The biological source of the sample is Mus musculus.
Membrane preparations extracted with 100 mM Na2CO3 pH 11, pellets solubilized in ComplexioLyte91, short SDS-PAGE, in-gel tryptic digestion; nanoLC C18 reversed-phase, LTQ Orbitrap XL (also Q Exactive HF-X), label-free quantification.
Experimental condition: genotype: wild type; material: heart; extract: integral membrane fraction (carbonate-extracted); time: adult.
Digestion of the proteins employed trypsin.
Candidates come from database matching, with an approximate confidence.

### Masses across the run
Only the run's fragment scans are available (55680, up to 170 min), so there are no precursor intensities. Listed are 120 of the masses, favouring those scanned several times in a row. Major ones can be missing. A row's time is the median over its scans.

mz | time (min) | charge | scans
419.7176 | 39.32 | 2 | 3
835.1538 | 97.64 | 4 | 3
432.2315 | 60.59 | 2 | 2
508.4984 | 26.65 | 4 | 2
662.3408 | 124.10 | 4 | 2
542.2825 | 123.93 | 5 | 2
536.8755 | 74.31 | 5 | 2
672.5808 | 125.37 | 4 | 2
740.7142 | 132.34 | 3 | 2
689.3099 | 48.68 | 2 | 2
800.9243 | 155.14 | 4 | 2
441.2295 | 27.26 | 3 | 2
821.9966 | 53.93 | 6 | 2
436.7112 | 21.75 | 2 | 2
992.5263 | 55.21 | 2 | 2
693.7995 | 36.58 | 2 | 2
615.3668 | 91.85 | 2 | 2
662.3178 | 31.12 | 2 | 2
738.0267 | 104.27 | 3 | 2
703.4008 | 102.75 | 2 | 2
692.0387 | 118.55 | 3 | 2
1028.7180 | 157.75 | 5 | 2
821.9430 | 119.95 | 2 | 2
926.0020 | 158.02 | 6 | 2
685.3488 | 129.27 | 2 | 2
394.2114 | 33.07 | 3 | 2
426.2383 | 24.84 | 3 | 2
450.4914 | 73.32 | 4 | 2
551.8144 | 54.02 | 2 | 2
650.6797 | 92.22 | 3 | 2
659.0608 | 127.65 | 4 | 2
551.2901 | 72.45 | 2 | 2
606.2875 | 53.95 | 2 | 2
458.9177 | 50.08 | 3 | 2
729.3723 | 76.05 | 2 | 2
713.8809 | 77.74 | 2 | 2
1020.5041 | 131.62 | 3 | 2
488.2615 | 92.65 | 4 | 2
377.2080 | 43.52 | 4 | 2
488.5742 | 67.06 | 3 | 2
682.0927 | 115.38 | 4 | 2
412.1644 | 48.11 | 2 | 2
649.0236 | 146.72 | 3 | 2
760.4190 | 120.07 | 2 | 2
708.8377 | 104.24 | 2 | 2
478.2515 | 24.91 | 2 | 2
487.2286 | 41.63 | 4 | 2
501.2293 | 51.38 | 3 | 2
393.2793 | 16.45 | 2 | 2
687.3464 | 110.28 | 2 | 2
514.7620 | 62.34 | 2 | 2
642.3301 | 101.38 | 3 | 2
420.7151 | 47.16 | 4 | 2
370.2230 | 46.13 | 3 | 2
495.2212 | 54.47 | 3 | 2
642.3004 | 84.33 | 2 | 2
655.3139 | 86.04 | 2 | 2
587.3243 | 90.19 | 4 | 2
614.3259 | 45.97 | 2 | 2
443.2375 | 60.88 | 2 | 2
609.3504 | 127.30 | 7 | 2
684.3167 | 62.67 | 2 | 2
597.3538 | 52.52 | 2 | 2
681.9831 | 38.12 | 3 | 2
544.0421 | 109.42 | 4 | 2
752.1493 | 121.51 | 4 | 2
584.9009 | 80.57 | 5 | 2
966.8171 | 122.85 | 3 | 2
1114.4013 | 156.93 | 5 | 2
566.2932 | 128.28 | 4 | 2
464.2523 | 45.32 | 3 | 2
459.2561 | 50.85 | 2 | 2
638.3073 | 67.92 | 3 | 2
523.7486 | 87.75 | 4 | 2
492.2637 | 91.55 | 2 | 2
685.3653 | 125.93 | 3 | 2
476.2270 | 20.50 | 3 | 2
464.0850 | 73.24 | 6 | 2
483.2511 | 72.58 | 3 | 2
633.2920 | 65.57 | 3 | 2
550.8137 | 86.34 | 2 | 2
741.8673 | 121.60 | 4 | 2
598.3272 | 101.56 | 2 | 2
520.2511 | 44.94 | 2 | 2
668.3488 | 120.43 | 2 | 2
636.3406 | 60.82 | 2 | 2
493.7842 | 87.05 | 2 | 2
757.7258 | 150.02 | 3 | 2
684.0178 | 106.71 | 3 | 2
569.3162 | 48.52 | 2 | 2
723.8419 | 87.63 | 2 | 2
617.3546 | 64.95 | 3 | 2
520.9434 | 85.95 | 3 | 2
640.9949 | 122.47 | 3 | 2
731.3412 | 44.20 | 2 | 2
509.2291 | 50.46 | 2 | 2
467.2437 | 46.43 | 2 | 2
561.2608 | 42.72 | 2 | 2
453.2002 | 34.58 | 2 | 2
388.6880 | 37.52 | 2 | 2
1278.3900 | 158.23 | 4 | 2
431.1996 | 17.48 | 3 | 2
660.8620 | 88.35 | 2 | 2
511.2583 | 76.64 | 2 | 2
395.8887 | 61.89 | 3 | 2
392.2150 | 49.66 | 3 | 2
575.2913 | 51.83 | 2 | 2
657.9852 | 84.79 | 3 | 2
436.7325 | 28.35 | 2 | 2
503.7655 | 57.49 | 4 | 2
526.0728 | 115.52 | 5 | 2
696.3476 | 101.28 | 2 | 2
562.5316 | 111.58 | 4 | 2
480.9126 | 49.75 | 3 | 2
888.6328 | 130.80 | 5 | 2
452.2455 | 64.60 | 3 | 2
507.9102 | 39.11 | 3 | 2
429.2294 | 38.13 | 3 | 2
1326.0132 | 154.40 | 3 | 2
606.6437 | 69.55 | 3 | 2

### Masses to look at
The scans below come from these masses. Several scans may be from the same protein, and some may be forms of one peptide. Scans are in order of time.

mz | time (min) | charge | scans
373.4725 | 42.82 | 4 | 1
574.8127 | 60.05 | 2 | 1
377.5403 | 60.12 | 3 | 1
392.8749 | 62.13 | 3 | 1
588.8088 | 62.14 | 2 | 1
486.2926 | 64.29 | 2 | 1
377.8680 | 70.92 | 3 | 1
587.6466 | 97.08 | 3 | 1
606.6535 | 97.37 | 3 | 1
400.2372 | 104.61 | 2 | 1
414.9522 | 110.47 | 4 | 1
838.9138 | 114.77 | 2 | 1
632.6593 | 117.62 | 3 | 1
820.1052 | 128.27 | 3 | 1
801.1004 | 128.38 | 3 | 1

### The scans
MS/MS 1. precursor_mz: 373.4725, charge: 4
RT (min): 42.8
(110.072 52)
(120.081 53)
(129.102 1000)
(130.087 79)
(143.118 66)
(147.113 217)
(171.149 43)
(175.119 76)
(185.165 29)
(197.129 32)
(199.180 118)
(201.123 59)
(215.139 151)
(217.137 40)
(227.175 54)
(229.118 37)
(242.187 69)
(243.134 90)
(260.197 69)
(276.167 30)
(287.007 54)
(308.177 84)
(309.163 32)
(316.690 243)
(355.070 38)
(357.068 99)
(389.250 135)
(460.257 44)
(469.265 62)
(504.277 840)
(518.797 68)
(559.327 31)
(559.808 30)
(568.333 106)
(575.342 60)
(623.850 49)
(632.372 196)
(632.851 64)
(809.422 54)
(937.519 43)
Rank 1: ILEVVKDK[+57.0215]AGPHK
Match probability: 0.40
Also possible: ILEVVKDKAGPH[+57.0215]K 0.25; another sequence or form 0.35
Same sequence; the site is what is uncertain.
Source protein: Cytochrome c oxidase subunit 5A, mitochondrial (Cox5a, P12787), if the peptide is right
Fragment matches (top candidate):
  110.072 imm. H
  129.102 y1-H2O
  130.087 y1-NH3
  147.113 y1
  199.180 a2
  227.175 b2
  460.257 y8-H2O^2
  469.265 y8^2
  518.797 y9^2
  559.327 y10-H2O^2
  568.333 y10^2
  623.850 y11-H2O^2
  632.851 y11^2
  809.422 y7
  937.519 y8

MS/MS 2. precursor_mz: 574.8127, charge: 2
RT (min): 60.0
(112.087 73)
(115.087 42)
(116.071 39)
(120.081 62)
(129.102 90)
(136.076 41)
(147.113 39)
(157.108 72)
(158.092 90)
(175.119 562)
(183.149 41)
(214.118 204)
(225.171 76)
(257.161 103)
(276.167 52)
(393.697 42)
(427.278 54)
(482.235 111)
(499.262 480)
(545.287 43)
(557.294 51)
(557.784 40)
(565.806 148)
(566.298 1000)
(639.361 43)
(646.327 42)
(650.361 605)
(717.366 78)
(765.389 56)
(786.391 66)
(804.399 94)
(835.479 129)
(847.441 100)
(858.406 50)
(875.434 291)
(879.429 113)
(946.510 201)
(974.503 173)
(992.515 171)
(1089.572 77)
Rank 1: RLNDFASAVR
Match probability: 0.99
Source protein: Cytochrome c oxidase subunit 5A, mitochondrial (Cox5a, P12787)
Fragment matches:
  112.087 imm. R-NH3
  120.081 imm. F
  157.108 y1-H2O
  158.092 y1-NH3
  175.119 y1
  257.161 y2-NH3
  393.697 b7-H2O^2
  482.235 b4-NH3
  499.262 b4
  565.806 prec-H2O^2
  566.298 prec-NH3^2
  646.327 b5
  650.361 y6
  717.366 b6
  765.389 y7
  786.391 b7-H2O
  804.399 b7
  847.441 a8
  858.406 b8-NH3
  875.434 b8
  879.429 y8
  946.510 a9
  974.503 b9
  992.515 y9

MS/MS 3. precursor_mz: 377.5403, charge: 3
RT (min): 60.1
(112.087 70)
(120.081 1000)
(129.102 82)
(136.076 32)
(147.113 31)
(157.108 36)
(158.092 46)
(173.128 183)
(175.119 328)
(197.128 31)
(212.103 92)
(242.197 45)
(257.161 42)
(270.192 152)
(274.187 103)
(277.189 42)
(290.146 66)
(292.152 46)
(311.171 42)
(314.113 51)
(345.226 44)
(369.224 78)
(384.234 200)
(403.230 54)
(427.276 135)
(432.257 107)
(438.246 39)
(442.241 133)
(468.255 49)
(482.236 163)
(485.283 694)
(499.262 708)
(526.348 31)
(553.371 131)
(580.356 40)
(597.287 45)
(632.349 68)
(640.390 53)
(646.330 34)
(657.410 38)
Against scan 2, this peptide measures about 18.01 Da lighter. Recurring here: that scan's b4, b5 and y1. Shifted by that mass: that scan's y6 to 632.349.
Rank 1: RLNDFAS[-18.0106]AVR
Match probability: 0.60
Also possible: another sequence or form 0.40
Source protein: Cytochrome c oxidase subunit 5A, mitochondrial (Cox5a, P12787), if the peptide is right
Fragment matches:
  112.087 imm. R-NH3
  120.081 imm. F
  157.108 y1-H2O
  158.092 y1-NH3
  175.119 y1
  212.103 int(AS[-18.0106]A)
  242.197 a2
  257.161 y2-NH3
  270.192 b2
  274.187 y2
  311.171 int(AS[-18.0106]AV)
  345.226 y3
  384.234 b3
  468.255 y5-NH3
  482.236 b4-NH3
  485.283 y5
  499.262 b4
  632.349 y6
  646.330 b5

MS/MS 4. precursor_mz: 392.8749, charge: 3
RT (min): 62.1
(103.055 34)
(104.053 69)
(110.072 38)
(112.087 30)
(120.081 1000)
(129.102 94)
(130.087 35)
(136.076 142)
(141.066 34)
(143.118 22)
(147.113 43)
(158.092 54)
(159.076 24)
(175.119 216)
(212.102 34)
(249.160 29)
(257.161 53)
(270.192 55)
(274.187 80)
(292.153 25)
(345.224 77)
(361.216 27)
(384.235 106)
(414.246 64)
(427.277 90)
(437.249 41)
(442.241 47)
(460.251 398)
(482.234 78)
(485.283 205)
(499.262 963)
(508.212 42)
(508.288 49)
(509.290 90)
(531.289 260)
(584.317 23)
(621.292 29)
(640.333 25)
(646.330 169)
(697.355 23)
Relative to scan 2, this peptide measures about 27.99 Da heavier. Recurring here: scan 2's b4, b5 and y1.
Rank 1: RLNDFAS[+27.9949]AVR
Match probability: 0.90
Source protein: Cytochrome c oxidase subunit 5A, mitochondrial (Cox5a, P12787)
Fragment matches:
  112.087 imm. R-NH3
  120.081 imm. F
  158.092 y1-NH3
  175.119 y1
  257.161 y2-NH3
  270.192 b2
  274.187 y2
  345.224 y3
  384.235 b3
  442.241 y4-H2O
  460.251 y4
  482.234 b4-NH3
  499.262 b4
  531.289 y5
  646.330 b5

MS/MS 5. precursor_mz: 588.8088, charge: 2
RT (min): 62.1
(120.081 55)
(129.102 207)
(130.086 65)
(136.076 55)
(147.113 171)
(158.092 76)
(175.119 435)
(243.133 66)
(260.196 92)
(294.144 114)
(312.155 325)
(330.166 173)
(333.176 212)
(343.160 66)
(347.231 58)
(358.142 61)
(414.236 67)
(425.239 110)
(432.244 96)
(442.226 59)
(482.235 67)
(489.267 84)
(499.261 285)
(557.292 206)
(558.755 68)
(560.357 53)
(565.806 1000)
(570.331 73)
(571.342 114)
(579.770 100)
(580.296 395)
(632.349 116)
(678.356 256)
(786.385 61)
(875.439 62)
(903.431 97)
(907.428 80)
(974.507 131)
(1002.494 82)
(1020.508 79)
Compared with scan 2, the neutral mass is about 27.99 Da heavier. Recurring here: scan 2's b4 and y1. Moved by the same mass: that scan's b8 to 903.431, b9 to 1002.494, y6 to 678.356, y8 to 907.428, y9 to 1020.508.
Rank 1: RLNDFAS[+27.9949]AVR
Match probability: 0.80
Also possible: another sequence or form 0.20
Source protein: Cytochrome c oxidase subunit 5A, mitochondrial (Cox5a, P12787), if the peptide is right
Fragment matches:
  120.081 imm. F
  158.092 y1-NH3
  175.119 y1
  343.160 int(LND)
  482.235 b4-NH3
  499.261 b4
  580.296 prec-NH3^2
  678.356 y6
  875.439 a8
  903.431 b8
  907.428 y8
  974.507 a9
  1002.494 b9
  1020.508 y9

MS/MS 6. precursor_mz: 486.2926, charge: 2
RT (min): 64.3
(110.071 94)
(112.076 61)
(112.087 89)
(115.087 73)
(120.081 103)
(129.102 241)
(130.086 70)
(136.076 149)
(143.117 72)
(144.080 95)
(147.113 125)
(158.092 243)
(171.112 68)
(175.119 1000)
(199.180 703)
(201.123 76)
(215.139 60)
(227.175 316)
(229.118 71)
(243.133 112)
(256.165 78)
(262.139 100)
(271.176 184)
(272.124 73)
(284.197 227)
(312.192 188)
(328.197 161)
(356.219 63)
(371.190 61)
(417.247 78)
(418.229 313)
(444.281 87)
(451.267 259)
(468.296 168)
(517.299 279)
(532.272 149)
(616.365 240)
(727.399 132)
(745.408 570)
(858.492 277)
Rank 1: ILEVVK[+27.9949]DK
Match probability: 0.90
Source protein: Cytochrome c oxidase subunit 5A, mitochondrial (Cox5a, P12787)
Fragment matches:
  129.102 y1-H2O
  130.086 y1-NH3
  147.113 y1
  199.180 a2
  201.123 int(EV-CO)
  215.139 int(LE-CO)
  227.175 b2
  229.118 int(EV)
  243.133 int(LE)
  256.165 int(VK[+27.9949])
  262.139 y2
  272.124 int(K[+27.9949]D)
  356.219 b3
  371.190 int(VK[+27.9949]D)
  418.229 y3
  517.299 y4
  616.365 y5
  727.399 y6-H2O
  745.408 y6
  858.492 y7

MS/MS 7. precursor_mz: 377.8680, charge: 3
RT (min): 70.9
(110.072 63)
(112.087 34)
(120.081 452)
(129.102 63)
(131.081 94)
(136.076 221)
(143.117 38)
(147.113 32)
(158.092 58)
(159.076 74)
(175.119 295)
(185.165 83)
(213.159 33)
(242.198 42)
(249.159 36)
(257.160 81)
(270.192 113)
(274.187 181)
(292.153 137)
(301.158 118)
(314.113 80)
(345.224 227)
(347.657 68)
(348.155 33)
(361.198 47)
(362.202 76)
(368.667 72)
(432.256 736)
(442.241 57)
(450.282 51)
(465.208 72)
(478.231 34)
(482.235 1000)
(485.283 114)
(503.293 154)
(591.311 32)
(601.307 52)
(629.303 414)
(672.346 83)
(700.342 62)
Compared with scan 2, this peptide measures about 17.03 Da lighter. The peaks in common include scan 2's y1. Moved by the same mass: scan 2's b4 to 482.235, b5 to 629.303, b6 to 700.342.
Rank 1: RLN[-17.0265]DFASAVR
Match probability: 0.75
Also possible: another sequence or form 0.25
Source protein: Cytochrome c oxidase subunit 5A, mitochondrial (Cox5a, P12787), if the peptide is right
Fragment matches:
  112.087 imm. R-NH3
  120.081 imm. F
  131.081 int(AS-CO)
  158.092 y1-NH3
  159.076 int(AS)
  175.119 y1
  242.198 a2
  257.160 y2-NH3
  270.192 b2
  274.187 y2
  345.224 y3
  432.256 y4
  465.208 b4-NH3
  482.235 b4
  485.283 y5-H2O
  503.293 y5
  601.307 a5
  629.303 b5
  672.346 a6
  700.342 b6

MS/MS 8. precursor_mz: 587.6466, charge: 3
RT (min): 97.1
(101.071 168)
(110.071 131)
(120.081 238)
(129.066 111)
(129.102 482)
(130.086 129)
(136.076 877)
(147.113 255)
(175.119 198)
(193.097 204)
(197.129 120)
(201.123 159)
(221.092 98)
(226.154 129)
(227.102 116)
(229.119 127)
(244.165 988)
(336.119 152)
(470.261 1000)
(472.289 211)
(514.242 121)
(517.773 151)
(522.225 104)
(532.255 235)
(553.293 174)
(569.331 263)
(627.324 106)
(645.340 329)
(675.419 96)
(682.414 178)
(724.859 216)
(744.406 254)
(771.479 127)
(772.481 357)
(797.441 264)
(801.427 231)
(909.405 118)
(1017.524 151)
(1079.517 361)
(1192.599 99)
Rank 1: KGMNTLVGYDLVPEPK
Match probability: 0.99
Source protein: Cytochrome c oxidase subunit 5A, mitochondrial (Cox5a, P12787)
Fragment matches:
  129.102 y1-H2O
  130.086 y1-NH3
  136.076 imm. Y
  147.113 y1
  193.097 int(GY-CO)
  197.129 int(VP)
  201.123 int(DL-CO)
  221.092 int(GY)
  226.154 y2-H2O
  227.102 int(PE)
  229.119 int(DL)
  244.165 y2
  336.119 int(GYD)
  470.261 y4
  514.242 b5-H2O
  532.255 b5
  569.331 y5
  627.324 b6-H2O
  645.340 b6
  682.414 y6
  744.406 b7
  797.441 y7
  801.427 b8
  1017.524 y9
  1079.517 b10
  1192.599 b11

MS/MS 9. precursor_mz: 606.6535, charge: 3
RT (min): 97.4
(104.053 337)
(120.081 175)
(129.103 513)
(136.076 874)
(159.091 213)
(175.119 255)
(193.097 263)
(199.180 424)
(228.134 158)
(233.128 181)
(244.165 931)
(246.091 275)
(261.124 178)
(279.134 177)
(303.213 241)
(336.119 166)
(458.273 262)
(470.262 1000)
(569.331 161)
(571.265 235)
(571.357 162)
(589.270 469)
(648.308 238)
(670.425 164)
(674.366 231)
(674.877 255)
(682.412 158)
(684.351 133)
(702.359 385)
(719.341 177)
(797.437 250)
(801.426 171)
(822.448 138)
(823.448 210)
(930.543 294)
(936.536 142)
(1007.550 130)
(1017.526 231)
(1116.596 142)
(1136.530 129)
Rank 1: K[+57.0215]GMNTLVGYDLVPEPK
Match probability: 0.45
Also possible: KGM[+57.0215]NTLVGYDLVPEPK 0.20; [+57.0215]-KGMNTLVGYDLVPEPK 0.10; another sequence or form 0.25
Same sequence; the site is what is uncertain.
Source protein: Cytochrome c oxidase subunit 5A, mitochondrial (Cox5a, P12787), if the peptide is right
Fragment matches (top candidate):
  104.053 imm. M
  129.103 y1-H2O
  136.076 imm. Y
  244.165 y2
  246.091 int(MN)
  336.119 int(GYD)
  470.262 y4
  569.331 y5
  571.265 b5-H2O
  589.270 b5
  674.366 a6
  682.412 y6
  684.351 b6-H2O
  702.359 b6
  797.437 y7
  801.426 b7
  1017.526 y9
  1116.596 y10
  1136.530 b10

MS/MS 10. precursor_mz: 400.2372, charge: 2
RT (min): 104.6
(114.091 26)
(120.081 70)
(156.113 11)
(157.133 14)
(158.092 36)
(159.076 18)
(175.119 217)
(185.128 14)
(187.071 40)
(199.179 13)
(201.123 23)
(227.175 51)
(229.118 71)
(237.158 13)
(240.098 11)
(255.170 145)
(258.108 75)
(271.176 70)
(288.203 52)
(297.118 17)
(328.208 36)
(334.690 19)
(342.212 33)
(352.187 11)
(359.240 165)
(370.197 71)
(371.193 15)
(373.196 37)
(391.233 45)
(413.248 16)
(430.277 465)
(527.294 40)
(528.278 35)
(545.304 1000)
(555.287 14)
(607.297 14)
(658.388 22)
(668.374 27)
Rank 1: [+27.9949]-IIDAALR
Match probability: 0.80
Also possible: another sequence or form 0.20
Source protein: Cytochrome c oxidase subunit 5A, mitochondrial (Cox5a, P12787), if the peptide is right
Fragment matches:
  114.091 a1
  157.133 int(AL-CO)
  158.092 y1-NH3
  159.076 int(DA-CO)
  175.119 y1
  185.128 int(AL)
  187.071 int(DA)
  201.123 int(ID-CO)
  227.175 a2
  229.118 int(ID)
  237.158 b2-H2O
  255.170 b2
  258.108 int(DAA)
  271.176 y2-NH3
  288.203 y2
  342.212 y3-NH3
  352.187 b3-H2O
  359.240 y3
  370.197 b3
  371.193 int(IDAA)
  391.233 prec-H2O^2
  413.248 y4-NH3
  430.277 y4
  527.294 y5-H2O
  528.278 y5-NH3
  545.304 y5
  658.388 y6

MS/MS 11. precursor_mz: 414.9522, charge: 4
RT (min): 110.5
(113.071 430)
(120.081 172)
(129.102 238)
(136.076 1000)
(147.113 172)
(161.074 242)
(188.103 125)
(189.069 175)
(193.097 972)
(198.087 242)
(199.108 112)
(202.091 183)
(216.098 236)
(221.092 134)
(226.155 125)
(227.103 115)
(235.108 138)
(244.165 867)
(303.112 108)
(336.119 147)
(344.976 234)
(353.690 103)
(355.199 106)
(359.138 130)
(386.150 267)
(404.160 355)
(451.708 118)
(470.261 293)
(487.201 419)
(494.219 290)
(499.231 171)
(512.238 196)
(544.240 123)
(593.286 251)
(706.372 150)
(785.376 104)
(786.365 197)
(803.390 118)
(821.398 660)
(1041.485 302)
Rank 1: GMNTLVGYDLVPEPK, carrying an aluminium ion in place of three protons (+23.958 Da) at an undetermined site
Match probability: 0.90
Source protein: Cytochrome c oxidase subunit 5A, mitochondrial (Cox5a, P12787)
Fragment matches:
  129.102 y1-H2O
  136.076 imm. Y
  147.113 y1
  161.074 a2
  188.103 int(NT-CO)
  189.069 b2
  193.097 int(GY-CO)
  198.087 int(NT-H2O)
  216.098 int(NT)
  221.092 int(GY)
  226.155 y2-H2O
  244.165 y2
  303.112 b3
  336.119 int(GYD)
  353.690 y6^2
  386.150 b4-H2O
  404.160 b4
  494.219 y4
  499.231 b5-H2O
  512.238 y9-H2O^2
  593.286 y5
  706.372 y6
  803.390 y7-H2O
  821.398 y7
  1041.485 y9

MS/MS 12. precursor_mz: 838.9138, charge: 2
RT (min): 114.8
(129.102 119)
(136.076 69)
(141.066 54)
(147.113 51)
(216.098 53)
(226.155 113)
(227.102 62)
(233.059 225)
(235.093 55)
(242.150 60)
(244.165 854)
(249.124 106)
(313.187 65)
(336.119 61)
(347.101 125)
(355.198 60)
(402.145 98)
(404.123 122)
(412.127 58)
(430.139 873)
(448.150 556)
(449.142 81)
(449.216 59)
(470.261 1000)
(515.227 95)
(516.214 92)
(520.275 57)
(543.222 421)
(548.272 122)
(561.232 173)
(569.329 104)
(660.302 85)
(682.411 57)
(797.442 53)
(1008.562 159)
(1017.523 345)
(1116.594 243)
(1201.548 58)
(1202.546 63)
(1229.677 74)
Relative to scan 8, the neutral mass is about 84.10 Da lighter. Shared peaks include that scan's y1, y2, y4, y5, y6, y7 and y9. Shifted by that mass: scan 8's b5 to 448.150 (b4 here), b6 to 561.232 (b5 here), b7 to 660.302 (b6 here).
Rank 1: [+27.9949]-GM[+15.9949]NTLVGYDLVPEPK
Match probability: 0.90
Source protein: Cytochrome c oxidase subunit 5A, mitochondrial (Cox5a, P12787)
Fragment matches:
  129.102 y1-H2O
  136.076 imm. Y
  147.113 y1
  216.098 int(NT)
  226.155 y2-H2O
  227.102 int(PE)
  233.059 b2
  244.165 y2
  336.119 int(GYD)
  347.101 b3
  355.198 y3-H2O
  430.139 b4-H2O
  448.150 b4
  470.261 y4
  543.222 b5-H2O
  561.232 b5
  569.329 y5
  660.302 b6
  682.411 y6
  797.442 y7
  1017.523 y9
  1116.594 y10
  1229.677 y11

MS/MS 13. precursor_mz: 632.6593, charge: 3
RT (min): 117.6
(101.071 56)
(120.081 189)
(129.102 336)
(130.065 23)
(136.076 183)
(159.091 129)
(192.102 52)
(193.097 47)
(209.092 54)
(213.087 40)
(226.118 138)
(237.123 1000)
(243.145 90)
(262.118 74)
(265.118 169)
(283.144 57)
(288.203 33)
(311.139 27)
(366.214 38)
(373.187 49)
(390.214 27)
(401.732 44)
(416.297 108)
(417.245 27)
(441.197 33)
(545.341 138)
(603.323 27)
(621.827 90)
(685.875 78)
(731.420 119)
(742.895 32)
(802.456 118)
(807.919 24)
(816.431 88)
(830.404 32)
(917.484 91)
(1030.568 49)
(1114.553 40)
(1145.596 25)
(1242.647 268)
Rank 1: TYFNKPDIDAWELRK
Match probability: 0.99
Source protein: Cytochrome c oxidase subunit 5A, mitochondrial (Cox5a, P12787)
Fragment matches:
  120.081 imm. F
  129.102 y1-H2O
  136.076 imm. Y
  159.091 imm. W
  213.087 int(PD)
  237.123 a2
  243.145 int(NK)
  262.118 int(FN)
  265.118 b2
  283.144 int(YF-CO)
  311.139 int(YF)
  366.214 y5^2
  390.214 int(FNK)
  401.732 y6^2
  416.297 y3
  441.197 int(PDID)
  545.341 y4
  621.827 y10^2
  685.875 y11^2
  731.420 y5
  742.895 y12^2
  802.456 y6
  807.919 y13-NH3^2
  816.431 y13^2
  917.484 y7
  1030.568 y8
  1145.596 y9
  1242.647 y10

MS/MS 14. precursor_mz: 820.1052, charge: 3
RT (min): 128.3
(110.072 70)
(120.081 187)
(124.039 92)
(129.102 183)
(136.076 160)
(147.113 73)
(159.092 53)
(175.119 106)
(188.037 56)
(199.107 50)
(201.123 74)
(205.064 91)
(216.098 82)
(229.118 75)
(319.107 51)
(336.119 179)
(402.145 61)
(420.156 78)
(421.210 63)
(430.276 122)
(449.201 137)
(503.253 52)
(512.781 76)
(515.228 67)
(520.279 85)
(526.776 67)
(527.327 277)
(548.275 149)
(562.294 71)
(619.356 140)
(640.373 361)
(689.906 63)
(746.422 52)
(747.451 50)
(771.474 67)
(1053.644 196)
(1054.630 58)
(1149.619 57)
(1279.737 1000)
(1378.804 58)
Rank 1: GM[+15.9949]NTLVGYDLVPEPK[+57.0215]IIDAALR
Match probability: 0.40
Also possible: another sequence or form 0.60
Source protein: Cytochrome c oxidase subunit 5A, mitochondrial (Cox5a, P12787), if the peptide is right
Fragment matches:
  136.076 imm. Y
  175.119 y1
  201.123 int(DL-CO)
  205.064 b2
  216.098 int(NT)
  229.118 int(DL)
  319.107 b3
  336.119 int(GYD)
  402.145 b4-H2O
  420.156 b4
  430.276 y4
  449.201 int(GYDL)
  515.228 b5-H2O
  527.327 y9^2
  640.373 y11^2
  689.906 y12^2
  771.474 y7
  1053.644 y9
  1279.737 y11
  1378.804 y12

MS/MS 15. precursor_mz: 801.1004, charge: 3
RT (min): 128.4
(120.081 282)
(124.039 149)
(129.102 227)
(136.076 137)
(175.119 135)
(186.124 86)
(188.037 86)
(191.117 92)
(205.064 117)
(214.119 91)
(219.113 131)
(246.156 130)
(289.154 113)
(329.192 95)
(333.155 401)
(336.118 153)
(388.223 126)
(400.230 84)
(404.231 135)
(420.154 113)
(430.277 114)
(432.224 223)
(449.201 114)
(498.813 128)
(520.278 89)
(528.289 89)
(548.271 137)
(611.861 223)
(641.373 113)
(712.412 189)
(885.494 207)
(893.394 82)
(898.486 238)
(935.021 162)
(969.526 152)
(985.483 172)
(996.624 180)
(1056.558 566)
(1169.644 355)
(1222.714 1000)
Rank 1: GM[+15.9949]NTLVGYDLVPEPKIIDAALR
Match probability: 0.90
Source protein: Cytochrome c oxidase subunit 5A, mitochondrial (Cox5a, P12787)
Fragment matches:
  136.076 imm. Y
  175.119 y1
  205.064 b2
  336.118 int(GYD)
  420.154 b4
  430.277 y4
  449.201 int(GYDL)
  498.813 y9^2
  611.861 y11^2
  885.494 y16^2
  935.021 y17^2
  996.624 y9
  1222.714 y11
Likely co-fragmented peptide: AFNVISAWALQAGPR (2+), giving b2 219.113, y3 329.192, b3 333.155, y4 400.230, b4 432.224, y5 528.289, y6 641.373, y7 712.412, y8 898.486, y9 969.526, y10 1056.558, y11 1169.644

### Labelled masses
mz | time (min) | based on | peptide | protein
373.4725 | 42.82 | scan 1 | ILEVVKDK[+57.0215]AGPHK (only a guess) | Cox5a, if the peptide is right
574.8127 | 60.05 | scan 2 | RLNDFASAVR | Cox5a
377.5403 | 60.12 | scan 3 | RLNDFAS[-18.0106]AVR (uncertain) | Cox5a, if the peptide is right
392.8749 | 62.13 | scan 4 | RLNDFAS[+27.9949]AVR | Cox5a
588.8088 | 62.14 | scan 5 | RLNDFAS[+27.9949]AVR (uncertain) | Cox5a, if the peptide is right
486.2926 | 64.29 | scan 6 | ILEVVK[+27.9949]DK | Cox5a
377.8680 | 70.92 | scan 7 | RLN[-17.0265]DFASAVR (uncertain) | Cox5a, if the peptide is right
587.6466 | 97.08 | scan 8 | KGMNTLVGYDLVPEPK | Cox5a
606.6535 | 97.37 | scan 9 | K[+57.0215]GMNTLVGYDLVPEPK (only a guess) | Cox5a, if the peptide is right
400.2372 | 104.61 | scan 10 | [+27.9949]-IIDAALR (uncertain) | Cox5a, if the peptide is right
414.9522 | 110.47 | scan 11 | GMNTLVGYDLVPEPK + an aluminium ion in place of three protons (+23.958 Da) (site open) | Cox5a
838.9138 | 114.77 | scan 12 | [+27.9949]-GM[+15.9949]NTLVGYDLVPEPK | Cox5a
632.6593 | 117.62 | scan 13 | TYFNKPDIDAWELRK | Cox5a
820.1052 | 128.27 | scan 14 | GM[+15.9949]NTLVGYDLVPEPK[+57.0215]IIDAALR (only a guess) | Cox5a, if the peptide is right
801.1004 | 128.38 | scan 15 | GM[+15.9949]NTLVGYDLVPEPKIIDAALR | Cox5a

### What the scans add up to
- Scans 2, 4, 6, 8, 11, 12, 13 and 15: 6 peptides of Cytochrome c oxidase subunit 5A, mitochondrial (Cox5a, P12787). These scans cover residues 54-90 and 94-111 of its 146 residues. Scans 1, 3, 5, 7, 9, 10 and 14 may belong here too.